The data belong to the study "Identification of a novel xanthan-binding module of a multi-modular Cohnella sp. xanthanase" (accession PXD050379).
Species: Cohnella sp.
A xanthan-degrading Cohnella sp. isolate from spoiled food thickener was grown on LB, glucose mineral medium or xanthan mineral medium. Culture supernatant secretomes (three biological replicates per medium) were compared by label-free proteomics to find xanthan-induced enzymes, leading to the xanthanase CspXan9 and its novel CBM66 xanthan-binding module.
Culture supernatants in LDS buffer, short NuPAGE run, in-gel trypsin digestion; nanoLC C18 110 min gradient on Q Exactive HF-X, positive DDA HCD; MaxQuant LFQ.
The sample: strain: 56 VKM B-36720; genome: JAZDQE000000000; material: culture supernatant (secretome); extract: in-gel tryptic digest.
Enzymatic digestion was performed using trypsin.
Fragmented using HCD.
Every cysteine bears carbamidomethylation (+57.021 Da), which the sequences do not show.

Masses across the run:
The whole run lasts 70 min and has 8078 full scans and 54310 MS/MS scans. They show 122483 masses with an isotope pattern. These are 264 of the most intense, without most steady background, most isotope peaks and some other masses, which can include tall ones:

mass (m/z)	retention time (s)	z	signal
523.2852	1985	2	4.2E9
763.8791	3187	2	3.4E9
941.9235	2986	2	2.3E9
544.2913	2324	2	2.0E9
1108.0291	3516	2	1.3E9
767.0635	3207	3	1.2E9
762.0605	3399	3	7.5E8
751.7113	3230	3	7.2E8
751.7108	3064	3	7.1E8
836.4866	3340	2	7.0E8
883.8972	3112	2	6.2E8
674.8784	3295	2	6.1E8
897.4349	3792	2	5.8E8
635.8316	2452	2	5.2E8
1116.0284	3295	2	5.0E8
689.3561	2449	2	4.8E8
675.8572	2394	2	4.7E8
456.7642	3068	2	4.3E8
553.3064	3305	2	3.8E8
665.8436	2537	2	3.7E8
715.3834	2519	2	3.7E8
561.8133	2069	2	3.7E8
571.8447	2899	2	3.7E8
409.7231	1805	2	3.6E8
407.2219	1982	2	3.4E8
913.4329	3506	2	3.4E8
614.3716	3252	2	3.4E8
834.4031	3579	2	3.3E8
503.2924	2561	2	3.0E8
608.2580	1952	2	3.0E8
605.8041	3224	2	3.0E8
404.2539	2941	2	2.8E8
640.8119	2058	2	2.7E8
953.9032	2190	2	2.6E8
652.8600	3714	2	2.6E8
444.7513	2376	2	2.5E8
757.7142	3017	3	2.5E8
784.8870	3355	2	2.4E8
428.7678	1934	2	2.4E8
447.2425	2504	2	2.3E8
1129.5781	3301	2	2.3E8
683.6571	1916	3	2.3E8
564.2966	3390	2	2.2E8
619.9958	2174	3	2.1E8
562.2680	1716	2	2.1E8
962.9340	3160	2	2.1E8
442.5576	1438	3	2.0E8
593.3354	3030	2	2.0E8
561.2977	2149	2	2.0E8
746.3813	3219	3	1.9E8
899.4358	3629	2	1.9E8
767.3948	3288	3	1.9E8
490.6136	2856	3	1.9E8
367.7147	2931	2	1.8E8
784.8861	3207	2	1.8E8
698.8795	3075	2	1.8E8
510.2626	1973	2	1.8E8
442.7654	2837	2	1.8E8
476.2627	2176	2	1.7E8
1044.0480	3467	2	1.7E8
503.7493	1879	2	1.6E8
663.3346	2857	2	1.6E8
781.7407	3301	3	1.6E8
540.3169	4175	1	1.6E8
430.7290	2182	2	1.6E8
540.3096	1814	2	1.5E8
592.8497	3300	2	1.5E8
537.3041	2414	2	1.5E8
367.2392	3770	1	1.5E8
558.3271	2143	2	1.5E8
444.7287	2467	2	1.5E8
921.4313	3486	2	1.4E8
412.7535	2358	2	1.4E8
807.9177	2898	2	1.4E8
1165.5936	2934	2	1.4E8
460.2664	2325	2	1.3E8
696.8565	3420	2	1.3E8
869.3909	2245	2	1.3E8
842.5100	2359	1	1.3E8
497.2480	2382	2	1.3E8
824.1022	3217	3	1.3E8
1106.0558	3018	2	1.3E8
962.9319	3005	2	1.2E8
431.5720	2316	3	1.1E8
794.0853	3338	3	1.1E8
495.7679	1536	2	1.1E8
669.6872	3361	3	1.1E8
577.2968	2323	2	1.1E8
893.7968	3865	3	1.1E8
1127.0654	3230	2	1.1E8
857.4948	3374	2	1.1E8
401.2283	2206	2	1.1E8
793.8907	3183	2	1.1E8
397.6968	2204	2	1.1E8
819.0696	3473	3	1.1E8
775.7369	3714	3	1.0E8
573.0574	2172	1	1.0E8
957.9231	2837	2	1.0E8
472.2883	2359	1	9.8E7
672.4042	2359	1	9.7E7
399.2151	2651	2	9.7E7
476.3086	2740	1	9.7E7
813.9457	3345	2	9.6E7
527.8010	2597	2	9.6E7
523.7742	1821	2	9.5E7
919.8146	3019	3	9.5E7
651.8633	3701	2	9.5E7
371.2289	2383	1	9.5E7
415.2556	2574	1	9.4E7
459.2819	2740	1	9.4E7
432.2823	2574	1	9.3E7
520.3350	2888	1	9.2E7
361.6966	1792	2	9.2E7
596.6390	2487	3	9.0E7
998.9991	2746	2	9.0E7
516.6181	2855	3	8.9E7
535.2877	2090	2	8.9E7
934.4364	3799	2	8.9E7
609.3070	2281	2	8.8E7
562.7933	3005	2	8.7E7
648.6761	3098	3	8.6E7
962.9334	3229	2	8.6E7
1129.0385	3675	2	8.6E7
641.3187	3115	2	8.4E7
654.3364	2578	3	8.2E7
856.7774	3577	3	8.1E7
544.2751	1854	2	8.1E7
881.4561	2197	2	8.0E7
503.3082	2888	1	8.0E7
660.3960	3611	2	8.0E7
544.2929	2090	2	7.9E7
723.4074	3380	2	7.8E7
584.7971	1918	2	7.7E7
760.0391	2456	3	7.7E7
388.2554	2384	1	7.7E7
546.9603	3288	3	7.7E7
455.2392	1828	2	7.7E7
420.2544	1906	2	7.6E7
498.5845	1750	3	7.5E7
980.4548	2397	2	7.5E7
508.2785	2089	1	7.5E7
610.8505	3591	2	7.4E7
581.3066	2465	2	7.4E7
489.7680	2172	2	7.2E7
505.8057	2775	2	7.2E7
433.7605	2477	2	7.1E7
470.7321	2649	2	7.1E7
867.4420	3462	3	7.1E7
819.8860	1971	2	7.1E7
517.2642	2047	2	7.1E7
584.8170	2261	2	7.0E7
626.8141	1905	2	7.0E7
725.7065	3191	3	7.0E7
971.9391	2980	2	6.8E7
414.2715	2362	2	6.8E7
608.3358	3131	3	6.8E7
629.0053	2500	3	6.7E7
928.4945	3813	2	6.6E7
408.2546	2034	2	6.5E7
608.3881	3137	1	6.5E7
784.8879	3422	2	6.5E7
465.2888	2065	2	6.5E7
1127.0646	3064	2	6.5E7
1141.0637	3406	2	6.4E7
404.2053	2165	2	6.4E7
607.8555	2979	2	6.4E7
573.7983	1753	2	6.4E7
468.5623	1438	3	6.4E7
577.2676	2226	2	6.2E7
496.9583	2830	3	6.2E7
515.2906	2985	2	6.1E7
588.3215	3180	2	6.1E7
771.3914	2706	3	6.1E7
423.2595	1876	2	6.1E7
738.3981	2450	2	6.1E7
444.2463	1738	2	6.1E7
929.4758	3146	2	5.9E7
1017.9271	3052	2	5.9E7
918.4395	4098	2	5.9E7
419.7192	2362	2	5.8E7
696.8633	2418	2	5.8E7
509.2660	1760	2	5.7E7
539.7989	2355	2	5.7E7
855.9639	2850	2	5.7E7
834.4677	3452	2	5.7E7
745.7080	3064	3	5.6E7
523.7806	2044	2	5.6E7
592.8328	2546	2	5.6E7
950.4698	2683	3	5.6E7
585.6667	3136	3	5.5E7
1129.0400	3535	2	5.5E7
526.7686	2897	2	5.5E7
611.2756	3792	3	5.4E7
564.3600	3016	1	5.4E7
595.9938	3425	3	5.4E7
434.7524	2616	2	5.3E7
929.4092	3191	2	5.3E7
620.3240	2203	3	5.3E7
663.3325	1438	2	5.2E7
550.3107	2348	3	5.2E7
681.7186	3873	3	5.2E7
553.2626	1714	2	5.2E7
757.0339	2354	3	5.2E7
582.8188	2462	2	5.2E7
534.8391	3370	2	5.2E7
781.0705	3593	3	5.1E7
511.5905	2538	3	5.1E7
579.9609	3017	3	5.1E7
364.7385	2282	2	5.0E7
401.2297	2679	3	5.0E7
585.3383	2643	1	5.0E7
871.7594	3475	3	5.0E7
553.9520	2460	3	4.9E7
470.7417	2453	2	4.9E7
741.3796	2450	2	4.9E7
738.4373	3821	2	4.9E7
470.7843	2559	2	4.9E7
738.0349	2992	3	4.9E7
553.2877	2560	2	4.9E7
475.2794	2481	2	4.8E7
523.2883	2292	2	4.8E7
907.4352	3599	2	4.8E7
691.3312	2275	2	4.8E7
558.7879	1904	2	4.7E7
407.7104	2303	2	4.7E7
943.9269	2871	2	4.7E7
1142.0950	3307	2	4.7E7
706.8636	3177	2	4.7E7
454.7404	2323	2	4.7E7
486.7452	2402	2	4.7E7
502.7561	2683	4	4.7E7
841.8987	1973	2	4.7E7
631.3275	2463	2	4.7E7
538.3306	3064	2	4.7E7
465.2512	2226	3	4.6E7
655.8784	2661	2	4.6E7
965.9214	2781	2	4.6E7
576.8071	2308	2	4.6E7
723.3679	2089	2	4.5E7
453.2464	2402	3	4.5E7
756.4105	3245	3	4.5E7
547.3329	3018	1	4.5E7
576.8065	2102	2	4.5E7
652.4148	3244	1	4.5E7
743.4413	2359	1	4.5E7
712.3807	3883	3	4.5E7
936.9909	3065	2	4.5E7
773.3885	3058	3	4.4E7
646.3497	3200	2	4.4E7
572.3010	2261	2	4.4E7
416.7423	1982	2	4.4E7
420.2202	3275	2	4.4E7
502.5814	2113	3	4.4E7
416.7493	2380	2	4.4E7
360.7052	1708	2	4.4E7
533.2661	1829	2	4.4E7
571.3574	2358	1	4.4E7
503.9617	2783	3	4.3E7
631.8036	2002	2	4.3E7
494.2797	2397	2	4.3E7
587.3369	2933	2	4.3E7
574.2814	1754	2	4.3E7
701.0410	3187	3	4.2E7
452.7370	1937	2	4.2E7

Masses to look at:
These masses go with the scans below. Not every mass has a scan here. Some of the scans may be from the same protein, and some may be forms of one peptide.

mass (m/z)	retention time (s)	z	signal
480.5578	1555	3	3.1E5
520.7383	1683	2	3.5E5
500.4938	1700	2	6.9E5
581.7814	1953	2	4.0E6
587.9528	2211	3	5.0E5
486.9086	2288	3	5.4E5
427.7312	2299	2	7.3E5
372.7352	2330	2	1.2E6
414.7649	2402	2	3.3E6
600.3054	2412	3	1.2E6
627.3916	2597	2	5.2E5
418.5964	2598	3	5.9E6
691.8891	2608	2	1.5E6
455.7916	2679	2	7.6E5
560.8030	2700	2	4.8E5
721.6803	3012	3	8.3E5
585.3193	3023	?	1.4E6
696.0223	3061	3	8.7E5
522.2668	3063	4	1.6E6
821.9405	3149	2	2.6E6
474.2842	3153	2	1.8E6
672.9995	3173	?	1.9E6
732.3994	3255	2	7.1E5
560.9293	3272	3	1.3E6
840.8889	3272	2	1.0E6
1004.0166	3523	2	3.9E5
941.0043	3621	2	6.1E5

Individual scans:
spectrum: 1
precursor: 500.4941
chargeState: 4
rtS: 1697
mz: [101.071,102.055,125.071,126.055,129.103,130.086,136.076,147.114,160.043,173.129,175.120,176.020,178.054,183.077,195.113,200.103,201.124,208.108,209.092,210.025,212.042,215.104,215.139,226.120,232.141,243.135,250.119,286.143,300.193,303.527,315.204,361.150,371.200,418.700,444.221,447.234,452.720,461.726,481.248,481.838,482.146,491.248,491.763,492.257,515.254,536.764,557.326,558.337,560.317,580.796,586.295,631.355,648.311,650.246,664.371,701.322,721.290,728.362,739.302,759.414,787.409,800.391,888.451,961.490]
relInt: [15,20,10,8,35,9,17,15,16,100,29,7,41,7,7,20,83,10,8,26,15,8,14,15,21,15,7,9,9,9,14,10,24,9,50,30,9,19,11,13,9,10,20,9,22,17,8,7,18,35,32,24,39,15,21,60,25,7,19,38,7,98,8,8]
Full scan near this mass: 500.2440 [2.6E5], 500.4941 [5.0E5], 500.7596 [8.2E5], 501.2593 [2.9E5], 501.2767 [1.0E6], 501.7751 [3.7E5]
Identified fragments:
imm Q: 101.071
a1: 102.055
y1: 175.120
b7-H2O++: 361.150
y8++: 481.248
y9-NH3++: 536.764
y10++: 580.796
y5: 648.311
b7-H2O: 721.290
b7: 739.302
y8: 961.490
Candidate: EETHGNAVAQANKPNFDR at M+1 - 90%
From: 2,3-bisphosphoglycerate-independent phosphoglycerate mutase (gpmI, A0ABT6TPW0, Cohnella hashimotonis)

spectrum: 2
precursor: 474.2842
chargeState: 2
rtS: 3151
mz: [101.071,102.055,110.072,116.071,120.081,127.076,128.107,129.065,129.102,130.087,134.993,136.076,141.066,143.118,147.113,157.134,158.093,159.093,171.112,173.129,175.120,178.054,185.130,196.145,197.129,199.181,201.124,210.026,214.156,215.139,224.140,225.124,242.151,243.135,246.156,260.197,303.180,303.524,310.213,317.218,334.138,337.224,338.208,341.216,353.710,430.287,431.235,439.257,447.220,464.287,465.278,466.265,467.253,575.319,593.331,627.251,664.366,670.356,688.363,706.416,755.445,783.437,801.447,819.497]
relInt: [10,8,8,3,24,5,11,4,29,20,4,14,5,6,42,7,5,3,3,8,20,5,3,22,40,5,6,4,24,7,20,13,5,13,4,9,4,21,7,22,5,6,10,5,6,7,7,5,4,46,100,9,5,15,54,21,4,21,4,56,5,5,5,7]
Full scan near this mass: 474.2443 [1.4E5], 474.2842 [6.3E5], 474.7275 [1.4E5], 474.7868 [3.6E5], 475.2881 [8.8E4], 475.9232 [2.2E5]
Identified fragments:
a1: 101.071
imm E: 102.055
imm F: 120.081
y1-H2O: 129.102
y1-NH3: 130.087
int GL-CO: 143.118
y1: 147.113
int GL: 171.112
a2: 214.156
int IE-CO: 215.139
b2-H2O: 224.140
b2-NH3: 225.124
b2: 242.151
int IE: 243.135
y2: 260.197
y3: 317.218
int EFG: 334.138
b3-H2O: 337.224
b3-NH3: 338.208
y6++: 353.710
y4: 464.287
p-H2O++: 465.278
b4-H2O: 466.265
b4-NH3: 467.253
y5-H2O: 575.319
y5: 593.331
b6-H2O: 670.356
b6: 688.363
y6: 706.416
b7-H2O: 783.437
b7: 801.447
y7: 819.497
Candidate: QLIEFGLK - 99%
From: Meso-diaminopimelate D-dehydrogenase (DFP98_12723, A0A3D9IMI5, Cohnella phaseoli)

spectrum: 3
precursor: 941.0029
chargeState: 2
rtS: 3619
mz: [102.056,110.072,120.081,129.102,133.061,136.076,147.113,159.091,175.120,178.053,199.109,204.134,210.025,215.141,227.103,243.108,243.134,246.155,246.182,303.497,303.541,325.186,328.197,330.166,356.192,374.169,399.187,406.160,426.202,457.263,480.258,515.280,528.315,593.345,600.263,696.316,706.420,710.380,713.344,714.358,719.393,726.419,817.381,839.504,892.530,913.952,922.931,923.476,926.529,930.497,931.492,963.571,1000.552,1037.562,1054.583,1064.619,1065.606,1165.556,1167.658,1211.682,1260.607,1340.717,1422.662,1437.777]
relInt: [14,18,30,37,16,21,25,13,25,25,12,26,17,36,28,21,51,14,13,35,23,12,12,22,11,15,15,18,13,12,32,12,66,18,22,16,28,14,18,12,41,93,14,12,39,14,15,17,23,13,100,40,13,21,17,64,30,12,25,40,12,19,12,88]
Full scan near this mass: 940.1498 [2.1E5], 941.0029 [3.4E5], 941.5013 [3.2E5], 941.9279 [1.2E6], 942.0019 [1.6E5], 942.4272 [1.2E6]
Identified fragments: no assignments
Candidate: unassigned

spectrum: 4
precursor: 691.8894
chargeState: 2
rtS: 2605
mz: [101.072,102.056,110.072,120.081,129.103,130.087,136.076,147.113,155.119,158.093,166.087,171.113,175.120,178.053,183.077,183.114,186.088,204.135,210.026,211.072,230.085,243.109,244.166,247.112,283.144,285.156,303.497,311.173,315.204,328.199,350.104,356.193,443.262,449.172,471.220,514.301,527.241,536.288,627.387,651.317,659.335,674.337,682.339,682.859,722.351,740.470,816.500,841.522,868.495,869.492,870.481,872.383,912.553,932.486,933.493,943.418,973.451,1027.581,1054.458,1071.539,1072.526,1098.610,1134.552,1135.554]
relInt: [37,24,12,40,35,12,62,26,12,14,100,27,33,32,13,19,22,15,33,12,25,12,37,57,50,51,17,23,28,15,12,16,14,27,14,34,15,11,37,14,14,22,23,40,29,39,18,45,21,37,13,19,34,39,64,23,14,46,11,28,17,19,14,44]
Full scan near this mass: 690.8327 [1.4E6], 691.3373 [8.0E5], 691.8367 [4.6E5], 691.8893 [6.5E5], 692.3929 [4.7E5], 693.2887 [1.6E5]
Identified fragments:
imm Q: 101.072
y1-H2O: 129.103
y1-NH3: 130.087
y1: 147.113
b2: 171.113
int GNA: 243.109
y2: 244.166
b3: 285.156
y3: 315.204
a4: 328.199
b4: 356.193
y4: 443.262
b5: 471.220
y5: 514.301
y6: 627.387
y7: 740.470
y8: 841.522
y9: 912.553
y10: 1027.581
y11: 1098.610
Candidate: LGNADATIIAQAPK - 99%
From: 2-C-methyl-D-erythritol 2,4-cyclodiphosphate synthase (ispF, A0A3D9HT50, Cohnella phaseoli)

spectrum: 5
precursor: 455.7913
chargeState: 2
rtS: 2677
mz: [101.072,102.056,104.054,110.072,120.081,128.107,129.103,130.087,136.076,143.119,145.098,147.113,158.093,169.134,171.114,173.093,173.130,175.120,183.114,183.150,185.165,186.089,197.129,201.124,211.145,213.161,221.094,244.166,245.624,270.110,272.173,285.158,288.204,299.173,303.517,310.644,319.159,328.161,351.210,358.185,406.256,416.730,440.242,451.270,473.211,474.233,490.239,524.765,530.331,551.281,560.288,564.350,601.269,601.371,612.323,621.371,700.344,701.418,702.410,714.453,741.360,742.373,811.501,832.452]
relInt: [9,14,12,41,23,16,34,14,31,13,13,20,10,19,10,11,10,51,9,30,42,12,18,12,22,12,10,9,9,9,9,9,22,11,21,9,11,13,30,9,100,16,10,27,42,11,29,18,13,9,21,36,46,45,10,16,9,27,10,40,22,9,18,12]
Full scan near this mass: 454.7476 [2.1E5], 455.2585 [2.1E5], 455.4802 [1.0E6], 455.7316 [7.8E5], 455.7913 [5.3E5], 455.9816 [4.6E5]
Identified fragments:
y1-H2O: 129.103
y1-NH3: 130.087
y1: 147.113
a2: 169.134
b2: 197.129
int AVN: 285.158
y8++: 406.256
y5: 530.331
y6: 601.371
y7: 714.453
y8: 811.501
Candidate: VPLAVNIGK - 99%
From: Dihydroorotate dehydrogenase (quinone) (pyrD, A0ABT6TDQ5, Cohnella hashimotonis)
Looks chimeric with: SRNDQVATDMHLYLR (4+), giving y1 175.120, y2 288.204, b3 358.185, y3 451.270, b4 473.211, y4 564.350, b5 601.269, b6 700.344, y6 832.452

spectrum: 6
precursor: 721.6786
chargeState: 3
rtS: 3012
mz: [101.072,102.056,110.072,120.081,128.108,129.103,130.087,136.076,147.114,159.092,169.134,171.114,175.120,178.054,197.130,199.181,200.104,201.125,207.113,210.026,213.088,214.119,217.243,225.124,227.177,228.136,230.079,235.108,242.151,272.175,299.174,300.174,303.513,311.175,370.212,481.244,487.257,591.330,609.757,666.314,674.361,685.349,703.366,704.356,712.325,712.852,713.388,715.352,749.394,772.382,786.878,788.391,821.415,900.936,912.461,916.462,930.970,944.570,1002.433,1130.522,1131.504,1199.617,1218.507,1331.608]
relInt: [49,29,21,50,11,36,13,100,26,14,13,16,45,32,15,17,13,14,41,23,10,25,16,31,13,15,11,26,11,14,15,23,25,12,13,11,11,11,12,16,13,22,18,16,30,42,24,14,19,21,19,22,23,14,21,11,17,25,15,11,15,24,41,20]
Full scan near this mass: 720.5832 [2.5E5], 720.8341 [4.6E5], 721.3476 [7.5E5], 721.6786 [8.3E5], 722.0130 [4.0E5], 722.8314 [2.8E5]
Identified fragments:
imm Q: 101.072
imm E: 102.056
imm H: 110.072
imm F: 120.081
imm Y: 136.076
y1: 175.120
a2: 207.113
int GGI: 228.136
b2: 235.108
int GIA: 242.151
int GGIA: 299.174
y10++: 609.757
y11++: 666.314
y5: 685.349
p-H2O+++: 715.352
y6: 772.382
y14++: 786.878
y8: 1002.433
y10: 1218.507
y11: 1331.608
Candidate: YAQGGIAAVISEDDSPEFHR at M+1 - 85%
From: L-aspartate oxidase (nadB, A0ABT6TTW5, Cohnella hashimotonis)

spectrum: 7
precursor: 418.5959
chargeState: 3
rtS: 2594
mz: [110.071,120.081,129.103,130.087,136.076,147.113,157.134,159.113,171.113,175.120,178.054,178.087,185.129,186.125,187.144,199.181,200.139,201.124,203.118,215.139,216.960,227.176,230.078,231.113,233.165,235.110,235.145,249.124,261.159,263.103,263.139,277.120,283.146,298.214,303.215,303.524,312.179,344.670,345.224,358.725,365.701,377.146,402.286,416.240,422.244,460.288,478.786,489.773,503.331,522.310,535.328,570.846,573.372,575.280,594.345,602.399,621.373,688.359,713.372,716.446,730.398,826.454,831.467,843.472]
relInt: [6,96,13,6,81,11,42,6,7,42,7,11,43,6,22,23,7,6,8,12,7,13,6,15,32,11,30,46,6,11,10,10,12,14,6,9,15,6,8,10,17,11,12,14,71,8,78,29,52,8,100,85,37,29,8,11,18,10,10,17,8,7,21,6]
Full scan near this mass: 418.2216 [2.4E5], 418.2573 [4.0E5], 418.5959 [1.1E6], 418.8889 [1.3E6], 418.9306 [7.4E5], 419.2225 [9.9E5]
Identified fragments:
a2: 157.134
y1: 175.120
b2: 185.129
b3: 298.214
y7++: 365.701
y8++: 422.244
y9++: 478.786
y10++: 535.328
y11++: 570.846
y7-NH3: 713.372
y7: 730.398
y8-NH3: 826.454
Candidate: IAIIIGSTRPGR - 99%
From: NAD(P)H-dependent oxidoreductase (KB449_28545, A0ABT6TQ89, Cohnella hashimotonis)

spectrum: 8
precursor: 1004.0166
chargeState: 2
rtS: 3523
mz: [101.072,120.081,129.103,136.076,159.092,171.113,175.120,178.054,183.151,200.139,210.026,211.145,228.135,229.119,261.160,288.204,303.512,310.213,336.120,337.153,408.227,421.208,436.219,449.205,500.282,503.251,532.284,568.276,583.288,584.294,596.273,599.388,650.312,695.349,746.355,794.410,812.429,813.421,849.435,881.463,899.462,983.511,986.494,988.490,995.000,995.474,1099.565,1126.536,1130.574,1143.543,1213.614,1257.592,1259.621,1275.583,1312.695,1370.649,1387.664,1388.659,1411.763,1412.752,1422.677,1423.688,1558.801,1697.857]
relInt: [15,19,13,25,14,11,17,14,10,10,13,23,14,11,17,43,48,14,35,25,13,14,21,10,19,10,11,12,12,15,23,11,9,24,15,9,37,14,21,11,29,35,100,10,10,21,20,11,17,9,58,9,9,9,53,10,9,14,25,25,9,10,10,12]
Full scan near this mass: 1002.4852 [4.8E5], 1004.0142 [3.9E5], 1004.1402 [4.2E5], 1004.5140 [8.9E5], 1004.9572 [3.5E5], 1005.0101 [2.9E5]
Identified fragments:
imm F: 120.081
imm Y: 136.076
y1: 175.120
int NI-CO: 200.139
int NI: 228.135
int DL: 229.119
int LF: 261.160
y2: 288.204
b3: 336.120
a4: 421.208
b4: 449.205
y4: 500.282
a5: 568.276
b5: 596.273
b6: 695.349
b7: 794.410
y7: 812.429
y8: 899.462
y9: 986.494
p-H2O++: 995.000
y11: 1213.614
y12: 1312.695
y13: 1411.763
Candidate: YGDLFVVNISSPNTPDLR - 99%
From: Dihydroorotate dehydrogenase (quinone) (pyrD, A0ABT6TDQ5, Cohnella hashimotonis)

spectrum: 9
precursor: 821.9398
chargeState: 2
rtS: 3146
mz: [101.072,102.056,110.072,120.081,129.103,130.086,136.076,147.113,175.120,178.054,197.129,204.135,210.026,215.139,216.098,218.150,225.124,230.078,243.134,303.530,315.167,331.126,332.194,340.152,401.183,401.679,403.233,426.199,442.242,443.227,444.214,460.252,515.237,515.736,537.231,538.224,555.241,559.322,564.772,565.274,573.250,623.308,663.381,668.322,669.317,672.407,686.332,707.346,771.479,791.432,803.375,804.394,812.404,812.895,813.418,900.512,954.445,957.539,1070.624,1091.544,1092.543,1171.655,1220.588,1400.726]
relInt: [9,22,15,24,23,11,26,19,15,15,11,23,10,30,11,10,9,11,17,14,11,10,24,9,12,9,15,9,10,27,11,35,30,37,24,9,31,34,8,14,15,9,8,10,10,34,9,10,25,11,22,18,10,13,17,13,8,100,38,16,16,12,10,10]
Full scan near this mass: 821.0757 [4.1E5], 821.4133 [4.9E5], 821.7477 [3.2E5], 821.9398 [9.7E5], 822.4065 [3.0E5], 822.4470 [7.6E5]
Identified fragments:
imm Q: 101.072
a1: 102.056
y1-H2O: 129.103
y1-NH3: 130.086
y1: 147.113
y2: 204.135
a2: 215.139
int NT: 216.098
b2-H2O: 225.124
int DN: 230.078
b2: 243.134
y3-NH3: 315.167
int DNT: 331.126
y3: 332.194
b3-H2O: 340.152
y8-NH3++: 442.242
y4-NH3: 443.227
int LDNT: 444.214
y4: 460.252
b5-H2O: 555.241
y5: 559.322
b5: 573.250
b6-H2O: 668.322
b6-NH3: 669.317
y6: 672.407
b6: 686.332
y7: 771.479
p-NH3++: 813.418
y8: 900.512
b9-NH3: 954.445
y9: 957.539
y10: 1070.624
y13: 1400.726
Candidate: ELDNTLGEVLVQQGK - 99%
From: 2,3-bisphosphoglycerate-independent phosphoglycerate mutase (gpmI, A0ABT6TPW0, Cohnella hashimotonis)

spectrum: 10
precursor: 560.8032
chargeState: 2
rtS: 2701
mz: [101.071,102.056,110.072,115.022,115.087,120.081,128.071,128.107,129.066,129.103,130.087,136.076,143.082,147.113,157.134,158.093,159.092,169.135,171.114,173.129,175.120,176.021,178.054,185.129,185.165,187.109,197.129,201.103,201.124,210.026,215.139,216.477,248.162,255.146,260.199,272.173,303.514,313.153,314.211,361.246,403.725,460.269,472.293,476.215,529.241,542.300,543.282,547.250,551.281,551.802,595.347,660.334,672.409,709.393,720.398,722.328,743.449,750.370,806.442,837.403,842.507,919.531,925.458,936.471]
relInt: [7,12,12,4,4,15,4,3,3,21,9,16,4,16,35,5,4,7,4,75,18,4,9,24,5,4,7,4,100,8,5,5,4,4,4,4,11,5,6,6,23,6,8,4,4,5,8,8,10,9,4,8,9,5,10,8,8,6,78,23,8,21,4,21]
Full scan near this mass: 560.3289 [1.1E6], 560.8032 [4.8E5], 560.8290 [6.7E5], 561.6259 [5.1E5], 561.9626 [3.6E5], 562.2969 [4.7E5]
Identified fragments:
imm E: 102.056
y1-H2O: 129.103
y1-NH3: 130.087
y1: 147.113
a2: 157.134
b2: 185.129
y2: 248.162
y3: 361.246
p-H2O++: 551.802
y6: 750.370
y7: 837.403
y8: 936.471
Candidate: AIVSEMELTK - 90%
From: L-aspartate oxidase (nadB, A0ABT6TTW5, Cohnella hashimotonis)

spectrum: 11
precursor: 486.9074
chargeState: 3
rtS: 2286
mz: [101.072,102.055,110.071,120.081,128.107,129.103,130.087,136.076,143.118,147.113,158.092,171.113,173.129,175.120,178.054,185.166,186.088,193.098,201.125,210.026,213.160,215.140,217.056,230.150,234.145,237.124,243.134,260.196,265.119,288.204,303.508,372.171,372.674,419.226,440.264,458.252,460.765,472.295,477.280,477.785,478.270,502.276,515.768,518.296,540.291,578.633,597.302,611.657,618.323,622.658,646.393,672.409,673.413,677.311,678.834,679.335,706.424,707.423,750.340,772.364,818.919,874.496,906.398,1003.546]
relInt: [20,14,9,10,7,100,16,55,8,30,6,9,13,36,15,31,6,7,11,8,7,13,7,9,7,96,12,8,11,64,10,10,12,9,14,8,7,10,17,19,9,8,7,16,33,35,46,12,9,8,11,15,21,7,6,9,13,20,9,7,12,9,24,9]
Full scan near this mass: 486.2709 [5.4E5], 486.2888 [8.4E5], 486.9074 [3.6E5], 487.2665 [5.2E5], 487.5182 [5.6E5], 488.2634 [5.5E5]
Identified fragments:
imm E: 102.055
imm Y: 136.076
y1-NH3: 158.092
y1: 175.120
a2: 237.124
b2: 265.119
y2: 288.204
y7++: 458.252
y8++: 515.768
y9++: 597.302
y10++: 678.834
y10++ isotope: 679.335
Candidate: TYYDINREDIR at M+1 - 99%
From: LCP family protein (KB449_16505, A0ABT6TIM7, Cohnella hashimotonis)

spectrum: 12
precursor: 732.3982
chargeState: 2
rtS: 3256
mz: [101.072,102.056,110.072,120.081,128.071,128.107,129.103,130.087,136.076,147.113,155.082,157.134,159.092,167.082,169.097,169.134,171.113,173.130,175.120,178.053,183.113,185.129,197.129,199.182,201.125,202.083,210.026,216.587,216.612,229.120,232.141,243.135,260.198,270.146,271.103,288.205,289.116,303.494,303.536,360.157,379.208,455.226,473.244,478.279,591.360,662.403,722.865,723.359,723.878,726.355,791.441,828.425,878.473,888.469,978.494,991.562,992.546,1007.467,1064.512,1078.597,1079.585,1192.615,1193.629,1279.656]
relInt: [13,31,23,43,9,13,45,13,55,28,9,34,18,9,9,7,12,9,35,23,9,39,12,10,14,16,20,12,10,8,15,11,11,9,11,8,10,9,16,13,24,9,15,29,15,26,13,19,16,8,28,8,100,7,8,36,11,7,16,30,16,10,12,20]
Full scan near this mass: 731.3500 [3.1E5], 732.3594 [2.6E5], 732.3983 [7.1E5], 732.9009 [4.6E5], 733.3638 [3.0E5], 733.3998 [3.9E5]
Identified fragments:
imm E: 102.056
imm F: 120.081
a2: 157.134
int SL-CO: 173.130
y1: 175.120
int SL-H2O: 183.113
b2: 185.129
int SL: 201.125
int SN: 202.083
y2: 232.141
int SNS-H2O: 271.103
int SNS: 289.116
y3: 379.208
b5-H2O: 455.226
b5: 473.244
y4: 478.279
y5: 591.360
y6: 662.403
p-NH3++: 723.878
y7: 791.441
y8: 878.473
y9: 991.562
y10: 1078.597
y11: 1192.615
y12: 1279.656
Candidate: LASNSLSEAIVFGR - 99%
From: L-aspartate oxidase (nadB, A0ABT6TTW5, Cohnella hashimotonis)

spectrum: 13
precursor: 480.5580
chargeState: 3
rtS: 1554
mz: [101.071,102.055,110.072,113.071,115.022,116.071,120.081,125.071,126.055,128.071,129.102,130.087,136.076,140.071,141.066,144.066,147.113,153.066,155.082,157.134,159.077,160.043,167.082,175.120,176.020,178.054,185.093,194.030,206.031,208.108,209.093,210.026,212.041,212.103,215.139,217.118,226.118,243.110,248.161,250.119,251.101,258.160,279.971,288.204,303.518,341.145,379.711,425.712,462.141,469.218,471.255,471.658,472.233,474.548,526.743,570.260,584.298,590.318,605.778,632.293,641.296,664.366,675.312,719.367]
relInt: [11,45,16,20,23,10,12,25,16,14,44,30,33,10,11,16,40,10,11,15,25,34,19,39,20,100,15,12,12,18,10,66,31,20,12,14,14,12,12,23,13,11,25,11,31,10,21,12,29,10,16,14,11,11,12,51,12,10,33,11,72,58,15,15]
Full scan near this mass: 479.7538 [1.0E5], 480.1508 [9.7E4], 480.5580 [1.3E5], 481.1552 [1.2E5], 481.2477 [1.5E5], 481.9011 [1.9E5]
Identified fragments:
imm E: 102.055
imm F: 120.081
b2-H2O: 141.066
b2: 159.077
y1: 175.120
b3-H2O: 212.103
y6++: 425.712
y8++: 526.743
y9++: 570.260
y10++: 605.778
y11-H2O++: 632.293
y11++: 641.296
Candidate: GTAASSDFERNER - 95%
From: LCP family protein (KB449_16505, A0ABT6TIM7, Cohnella hashimotonis)

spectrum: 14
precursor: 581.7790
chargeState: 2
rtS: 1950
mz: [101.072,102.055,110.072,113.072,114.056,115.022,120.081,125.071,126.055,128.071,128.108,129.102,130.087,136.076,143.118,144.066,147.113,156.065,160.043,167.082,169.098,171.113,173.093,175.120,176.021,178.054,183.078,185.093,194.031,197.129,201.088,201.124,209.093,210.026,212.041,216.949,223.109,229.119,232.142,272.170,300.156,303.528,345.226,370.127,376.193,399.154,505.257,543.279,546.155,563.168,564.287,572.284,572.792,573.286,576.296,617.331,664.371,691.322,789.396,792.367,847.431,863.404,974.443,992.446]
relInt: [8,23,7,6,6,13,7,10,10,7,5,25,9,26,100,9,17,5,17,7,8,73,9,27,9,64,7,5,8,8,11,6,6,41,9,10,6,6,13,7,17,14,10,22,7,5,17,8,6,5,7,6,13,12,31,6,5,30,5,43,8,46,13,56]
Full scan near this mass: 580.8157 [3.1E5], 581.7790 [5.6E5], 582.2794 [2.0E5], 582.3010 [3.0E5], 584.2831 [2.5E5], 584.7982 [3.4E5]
Identified fragments:
imm E: 102.055
a2: 143.118
b2: 171.113
int AT: 173.093
y1: 175.120
int EA-H2O: 183.078
int EA: 201.088
int VE-CO: 201.124
int VE: 229.119
y2: 232.142
b3: 300.156
y3: 345.226
y4: 505.257
y5: 576.296
y6: 691.322
y7: 792.367
y8: 863.404
y9-H2O: 974.443
y9: 992.446
Candidate: AVEATDACLGR - 99%
From: 2,3-bisphosphoglycerate-independent phosphoglycerate mutase (gpmI, A0ABT6TPW0, Cohnella hashimotonis)

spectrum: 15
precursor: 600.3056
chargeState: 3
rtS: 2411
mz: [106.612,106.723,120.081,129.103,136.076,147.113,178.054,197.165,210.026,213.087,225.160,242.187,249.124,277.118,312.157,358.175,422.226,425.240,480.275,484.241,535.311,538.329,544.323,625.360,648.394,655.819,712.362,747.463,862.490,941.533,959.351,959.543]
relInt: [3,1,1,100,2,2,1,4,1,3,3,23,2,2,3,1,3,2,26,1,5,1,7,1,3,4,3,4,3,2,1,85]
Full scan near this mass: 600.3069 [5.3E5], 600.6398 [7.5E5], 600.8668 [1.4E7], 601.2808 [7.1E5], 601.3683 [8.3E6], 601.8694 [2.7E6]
Identified fragments:
imm F: 120.081
y1-H2O: 129.103
y1: 147.113
a2: 249.124
b2: 277.118
b3-H2O: 358.175
y12++: 655.819
y13++: 712.362
Candidate: EFVLGSVSHNVM[Oxidation]QHAK - 90%
From: Universal stress protein (KB449_12130, A0ABT6TG41, Cohnella hashimotonis)

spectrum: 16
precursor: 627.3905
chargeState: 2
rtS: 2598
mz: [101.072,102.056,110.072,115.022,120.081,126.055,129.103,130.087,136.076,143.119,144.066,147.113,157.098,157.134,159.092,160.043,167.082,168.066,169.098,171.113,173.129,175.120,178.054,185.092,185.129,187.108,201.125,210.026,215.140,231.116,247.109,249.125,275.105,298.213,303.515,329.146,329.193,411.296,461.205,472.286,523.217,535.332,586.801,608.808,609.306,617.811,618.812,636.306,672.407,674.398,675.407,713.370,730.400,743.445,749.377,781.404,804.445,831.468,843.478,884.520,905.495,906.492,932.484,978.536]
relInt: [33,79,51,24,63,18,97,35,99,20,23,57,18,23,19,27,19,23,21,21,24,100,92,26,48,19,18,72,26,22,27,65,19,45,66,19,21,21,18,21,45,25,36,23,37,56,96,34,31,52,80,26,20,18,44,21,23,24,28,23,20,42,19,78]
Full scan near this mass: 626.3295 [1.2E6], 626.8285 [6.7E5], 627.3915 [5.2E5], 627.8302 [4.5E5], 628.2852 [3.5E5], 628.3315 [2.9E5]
Same neutral mass as scan 7, at another charge and at about the same time. Shared peaks include scan 7's b2, b3, y1, y7 and y10++.
Identified fragments:
a2: 157.134
y1: 175.120
b2: 185.129
b3: 298.213
y3: 329.193
b4: 411.296
y10++: 535.332
y7-NH3: 713.370
y7: 730.400
y8: 843.478
Candidate: IAIIIGSTRPGR - 90%
From: NAD(P)H-dependent oxidoreductase (KB449_28545, A0ABT6TQ89, Cohnella hashimotonis)

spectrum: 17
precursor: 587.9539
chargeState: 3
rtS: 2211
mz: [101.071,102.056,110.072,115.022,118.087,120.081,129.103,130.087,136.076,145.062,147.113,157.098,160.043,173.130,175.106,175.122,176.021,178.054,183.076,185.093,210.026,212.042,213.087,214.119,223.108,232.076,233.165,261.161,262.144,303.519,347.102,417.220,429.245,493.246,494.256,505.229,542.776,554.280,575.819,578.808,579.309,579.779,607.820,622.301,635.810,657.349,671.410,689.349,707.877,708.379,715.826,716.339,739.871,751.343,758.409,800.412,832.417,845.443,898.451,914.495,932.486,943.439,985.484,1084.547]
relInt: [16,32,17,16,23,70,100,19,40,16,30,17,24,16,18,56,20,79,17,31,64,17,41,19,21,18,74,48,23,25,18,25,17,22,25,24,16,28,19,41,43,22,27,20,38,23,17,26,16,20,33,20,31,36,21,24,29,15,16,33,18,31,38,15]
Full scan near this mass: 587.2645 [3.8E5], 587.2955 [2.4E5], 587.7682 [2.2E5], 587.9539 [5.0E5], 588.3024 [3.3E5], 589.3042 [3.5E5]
Identified fragments:
imm E: 102.056
imm H: 110.072
imm F: 120.081
y1: 175.122
a2: 233.165
b2: 261.161
int CGE: 347.102
y4: 417.220
y10++: 493.246
y11++: 542.776
y5: 554.280
y13++: 635.810
y14++: 715.826
y15++: 751.343
y9: 898.451
y10: 985.484
y11: 1084.547
Candidate: LFACGEVSSTGVHGANR - 99%
From: L-aspartate oxidase (nadB, A0ABT6TTW5, Cohnella hashimotonis)

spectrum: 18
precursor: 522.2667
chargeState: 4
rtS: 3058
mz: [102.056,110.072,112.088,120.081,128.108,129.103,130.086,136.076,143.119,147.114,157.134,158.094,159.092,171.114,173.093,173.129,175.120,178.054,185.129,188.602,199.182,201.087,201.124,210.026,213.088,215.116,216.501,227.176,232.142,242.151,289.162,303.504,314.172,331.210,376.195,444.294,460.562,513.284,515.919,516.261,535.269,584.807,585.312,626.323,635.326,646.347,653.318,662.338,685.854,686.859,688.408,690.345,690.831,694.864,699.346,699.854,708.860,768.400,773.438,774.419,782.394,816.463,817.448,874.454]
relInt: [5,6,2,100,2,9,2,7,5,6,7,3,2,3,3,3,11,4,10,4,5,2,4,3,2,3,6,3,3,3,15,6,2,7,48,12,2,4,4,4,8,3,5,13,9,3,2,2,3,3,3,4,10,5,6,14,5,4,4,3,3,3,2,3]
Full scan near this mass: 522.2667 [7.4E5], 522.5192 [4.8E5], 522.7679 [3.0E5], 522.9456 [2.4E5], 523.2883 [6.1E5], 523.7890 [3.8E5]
Identified fragments:
imm E: 102.056
imm H: 110.072
imm R-NH3: 112.088
imm F: 120.081
imm Y: 136.076
a2: 157.134
y1-NH3: 158.094
int AE-CO: 173.093
int VT-CO: 173.129
y1: 175.120
b2: 185.129
y4++: 188.602
int AE: 201.087
int VT: 201.124
y2-NH3: 215.116
y2: 232.142
y3: 289.162
b3: 314.172
y4: 376.195
b9++: 535.269
b10++: 584.807
y11++: 626.323
b11++: 635.326
y12-NH3++: 699.346
b12-H2O++: 699.854
b12++: 708.860
b13++: 782.394
Candidate: IAETEKYPHVTFFFSGGR - 99%
From: 2,3-bisphosphoglycerate-independent phosphoglycerate mutase (gpmI, A0ABT6TPW0, Cohnella hashimotonis)

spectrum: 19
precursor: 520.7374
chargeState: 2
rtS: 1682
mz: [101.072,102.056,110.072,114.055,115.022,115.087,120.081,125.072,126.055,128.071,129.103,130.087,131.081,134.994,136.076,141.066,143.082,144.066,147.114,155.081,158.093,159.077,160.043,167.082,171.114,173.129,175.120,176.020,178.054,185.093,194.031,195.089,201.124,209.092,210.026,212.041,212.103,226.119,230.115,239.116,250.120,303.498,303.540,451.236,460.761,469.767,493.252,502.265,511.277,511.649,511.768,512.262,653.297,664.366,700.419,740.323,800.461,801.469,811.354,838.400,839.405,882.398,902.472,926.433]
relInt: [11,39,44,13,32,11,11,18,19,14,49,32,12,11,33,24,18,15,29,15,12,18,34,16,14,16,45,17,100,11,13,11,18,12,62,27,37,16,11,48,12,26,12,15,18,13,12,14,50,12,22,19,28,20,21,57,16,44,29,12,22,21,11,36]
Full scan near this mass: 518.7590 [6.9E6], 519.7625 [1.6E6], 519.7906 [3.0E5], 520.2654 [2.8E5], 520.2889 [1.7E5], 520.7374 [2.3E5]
Identified fragments:
imm E: 102.056
imm F: 120.081
a2: 131.081
b2-H2O: 141.066
y1-NH3: 158.093
b2: 159.077
y1: 175.120
b3-H2O: 212.103
b3: 230.115
y3: 451.236
y5: 653.297
y6: 740.323
y8: 882.398
Candidate: GTAASSDFER - 99%
From: LCP family protein (KB449_16505, A0ABT6TIM7, Cohnella hashimotonis)

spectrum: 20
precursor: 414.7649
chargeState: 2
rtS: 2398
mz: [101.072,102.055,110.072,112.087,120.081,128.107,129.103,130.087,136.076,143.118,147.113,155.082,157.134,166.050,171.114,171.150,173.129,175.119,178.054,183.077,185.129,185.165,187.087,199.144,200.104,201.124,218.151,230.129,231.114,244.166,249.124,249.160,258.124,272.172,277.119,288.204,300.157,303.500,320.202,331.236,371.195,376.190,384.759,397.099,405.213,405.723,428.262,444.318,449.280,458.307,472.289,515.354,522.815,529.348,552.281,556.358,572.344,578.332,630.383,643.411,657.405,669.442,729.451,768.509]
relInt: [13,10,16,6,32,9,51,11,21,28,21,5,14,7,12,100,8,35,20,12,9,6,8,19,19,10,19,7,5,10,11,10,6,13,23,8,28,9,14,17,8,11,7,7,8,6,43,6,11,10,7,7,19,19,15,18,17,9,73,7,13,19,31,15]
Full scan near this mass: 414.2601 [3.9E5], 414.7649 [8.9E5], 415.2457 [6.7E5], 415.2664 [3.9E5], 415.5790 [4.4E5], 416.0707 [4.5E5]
Identified fragments:
y1-H2O: 129.103
y1-NH3: 130.087
y1: 147.113
a2: 171.150
b2: 199.144
y2-NH3: 201.124
y2: 218.151
int DAI: 300.157
y3: 331.236
y4: 444.318
y5: 515.354
y6: 630.383
y7: 729.451
Candidate: VVDAILAK - 98%
From: 2,3-bisphosphoglycerate-independent phosphoglycerate mutase (gpmI, A0ABT6TPW0, Cohnella hashimotonis)
Looks chimeric with: AQFEVIKPGVR (3+), giving y1 175.119, b2 200.104, y4 428.262, y5 556.358, y6 669.442, y7 768.509

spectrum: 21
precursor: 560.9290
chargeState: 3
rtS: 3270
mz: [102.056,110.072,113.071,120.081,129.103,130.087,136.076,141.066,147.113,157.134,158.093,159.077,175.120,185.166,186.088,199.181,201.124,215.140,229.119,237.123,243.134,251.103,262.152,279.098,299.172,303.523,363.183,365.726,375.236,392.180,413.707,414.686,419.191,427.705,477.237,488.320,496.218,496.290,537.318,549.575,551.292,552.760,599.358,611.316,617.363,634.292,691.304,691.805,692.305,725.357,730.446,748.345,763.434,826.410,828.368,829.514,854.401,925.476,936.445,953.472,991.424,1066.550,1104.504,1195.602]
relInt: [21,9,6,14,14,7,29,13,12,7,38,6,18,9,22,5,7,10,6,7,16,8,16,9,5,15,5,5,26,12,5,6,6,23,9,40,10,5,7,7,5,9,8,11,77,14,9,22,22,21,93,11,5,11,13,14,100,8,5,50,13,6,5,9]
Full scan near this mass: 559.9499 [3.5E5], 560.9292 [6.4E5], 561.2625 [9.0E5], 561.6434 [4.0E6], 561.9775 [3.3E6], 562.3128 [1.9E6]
Identified fragments:
imm E: 102.056
imm H: 110.072
y1-H2O: 129.103
y1-NH3: 130.087
imm Y: 136.076
y1: 147.113
a2: 158.093
b2: 186.088
b3: 299.172
int IDY: 392.180
y6++: 414.686
y7++: 496.218
y8++: 552.760
y9++: 634.292
y5: 691.304
y10++: 691.805
y10++ isotope: 692.305
y11++: 748.345
y6: 828.368
y7: 991.424
y8: 1104.504
Candidate: NAIDYLYHEWNDK - 99%
From: NAD(P)H-dependent oxidoreductase (KB449_28545, A0ABT6TQ89, Cohnella hashimotonis)
Looks chimeric with: RPLEDNEVIEILSR (3+), giving y1 175.120, y2 262.152, y3 375.236, y4 488.320, b4 496.290, b5 611.316, y5 617.363, b6 725.357, y6 730.446, y7 829.514, b7 854.401, b8 953.472, b9 1066.550, b10 1195.602

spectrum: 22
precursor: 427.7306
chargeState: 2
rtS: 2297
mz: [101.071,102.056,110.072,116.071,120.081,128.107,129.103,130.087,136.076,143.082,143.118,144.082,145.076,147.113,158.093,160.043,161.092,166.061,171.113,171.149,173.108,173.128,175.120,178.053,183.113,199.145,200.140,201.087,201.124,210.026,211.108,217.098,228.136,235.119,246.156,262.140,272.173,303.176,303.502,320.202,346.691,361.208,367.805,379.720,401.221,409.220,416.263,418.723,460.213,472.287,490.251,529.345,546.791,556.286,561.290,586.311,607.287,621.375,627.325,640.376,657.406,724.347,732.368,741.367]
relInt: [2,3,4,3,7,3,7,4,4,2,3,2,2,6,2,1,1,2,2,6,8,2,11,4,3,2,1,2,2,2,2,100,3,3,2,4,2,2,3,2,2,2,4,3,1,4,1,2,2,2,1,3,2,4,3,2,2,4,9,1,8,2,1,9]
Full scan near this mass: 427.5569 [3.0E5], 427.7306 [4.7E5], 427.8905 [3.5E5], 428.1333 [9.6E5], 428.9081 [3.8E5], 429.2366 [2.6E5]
Identified fragments:
imm F: 120.081
imm Y: 136.076
y1-NH3: 158.093
y1: 175.120
a2: 200.140
b2-NH3: 211.108
b2: 228.136
y2: 246.156
y3: 409.220
p-H2O++: 418.723
y4: 556.286
y5: 627.325
y6-NH3: 724.347
y6: 741.367
Candidate: INAFYAR - 99%
From: LCP family protein (KB449_16505, A0ABT6TIM7, Cohnella hashimotonis)

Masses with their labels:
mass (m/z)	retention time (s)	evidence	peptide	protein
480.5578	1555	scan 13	GTAASSDFERNER	LCP family protein (A0ABT6TIM7)
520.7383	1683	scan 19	GTAASSDFER	LCP family protein (A0ABT6TIM7)
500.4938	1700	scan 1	EETHGNAVAQANKPNFDR at M+1	gpmI
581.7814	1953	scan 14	AVEATDACLGR	gpmI
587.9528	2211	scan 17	LFACGEVSSTGVHGANR	nadB
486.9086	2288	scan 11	TYYDINREDIR at M+1	LCP family protein (A0ABT6TIM7)
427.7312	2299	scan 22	INAFYAR	LCP family protein (A0ABT6TIM7)
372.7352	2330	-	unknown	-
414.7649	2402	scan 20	VVDAILAK	gpmI
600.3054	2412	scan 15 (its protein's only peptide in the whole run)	EFVLGSVSHNVM[Oxidation]QHAK	Universal stress protein (A0ABT6TG41) (rests on one peptide)
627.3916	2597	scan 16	IAIIIGSTRPGR	NAD(P)H-dependent oxidoreductase (A0ABT6TQ89)
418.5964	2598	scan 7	IAIIIGSTRPGR	NAD(P)H-dependent oxidoreductase (A0ABT6TQ89)
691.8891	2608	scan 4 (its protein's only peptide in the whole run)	LGNADATIIAQAPK	ispF (rests on one peptide)
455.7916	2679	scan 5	VPLAVNIGK	pyrD
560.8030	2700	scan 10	AIVSEMELTK	nadB
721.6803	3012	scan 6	YAQGGIAAVISEDDSPEFHR at M+1	nadB
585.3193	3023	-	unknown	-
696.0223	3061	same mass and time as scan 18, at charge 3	IAETEKYPHVTFFFSGGR	gpmI
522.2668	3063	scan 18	IAETEKYPHVTFFFSGGR	gpmI
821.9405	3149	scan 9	ELDNTLGEVLVQQGK	gpmI
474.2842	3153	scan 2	QLIEFGLK	Meso-diaminopimelate D-dehydrogenase (A0A3D9IMI5)
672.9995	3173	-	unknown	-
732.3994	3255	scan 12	LASNSLSEAIVFGR	nadB
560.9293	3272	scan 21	NAIDYLYHEWNDK	NAD(P)H-dependent oxidoreductase (A0ABT6TQ89)
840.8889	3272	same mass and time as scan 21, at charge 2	NAIDYLYHEWNDK	NAD(P)H-dependent oxidoreductase (A0ABT6TQ89)
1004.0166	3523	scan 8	YGDLFVVNISSPNTPDLR	pyrD
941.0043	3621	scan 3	unknown	-

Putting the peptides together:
- Scans 1, 9, 14, 18 and 20: 5 peptides of 2,3-bisphosphoglycerate-independent phosphoglycerate mutase (gpmI, A0ABT6TPW0, Cohnella hashimotonis). These scans cover residues 19-36, 313-327, 332-349 and 418-436 of its 515 residues.
- Scans 5 and 8: 2 peptides of Dihydroorotate dehydrogenase (quinone) (pyrD, A0ABT6TDQ5, Cohnella hashimotonis). These scans cover residues 144-152 and 175-192 of its 368 residues.
- Scans 6, 10, 12 and 17: 4 peptides of L-aspartate oxidase (nadB, A0ABT6TTW5, Cohnella hashimotonis). These scans cover residues 58-77, 294-303 and 368-398 of its 537 residues.
- Scans 7, 16 and 21: 2 peptides of NAD(P)H-dependent oxidoreductase (KB449_28545, A0ABT6TQ89, Cohnella hashimotonis). These scans cover residues 4-15 and 95-107 of its 185 residues.
- Scans 11, 13, 19 and 22: 4 peptides of LCP family protein (KB449_16505, A0ABT6TIM7, Cohnella hashimotonis). These scans cover residues 139-145, 243-255 and 302-312 of its 358 residues.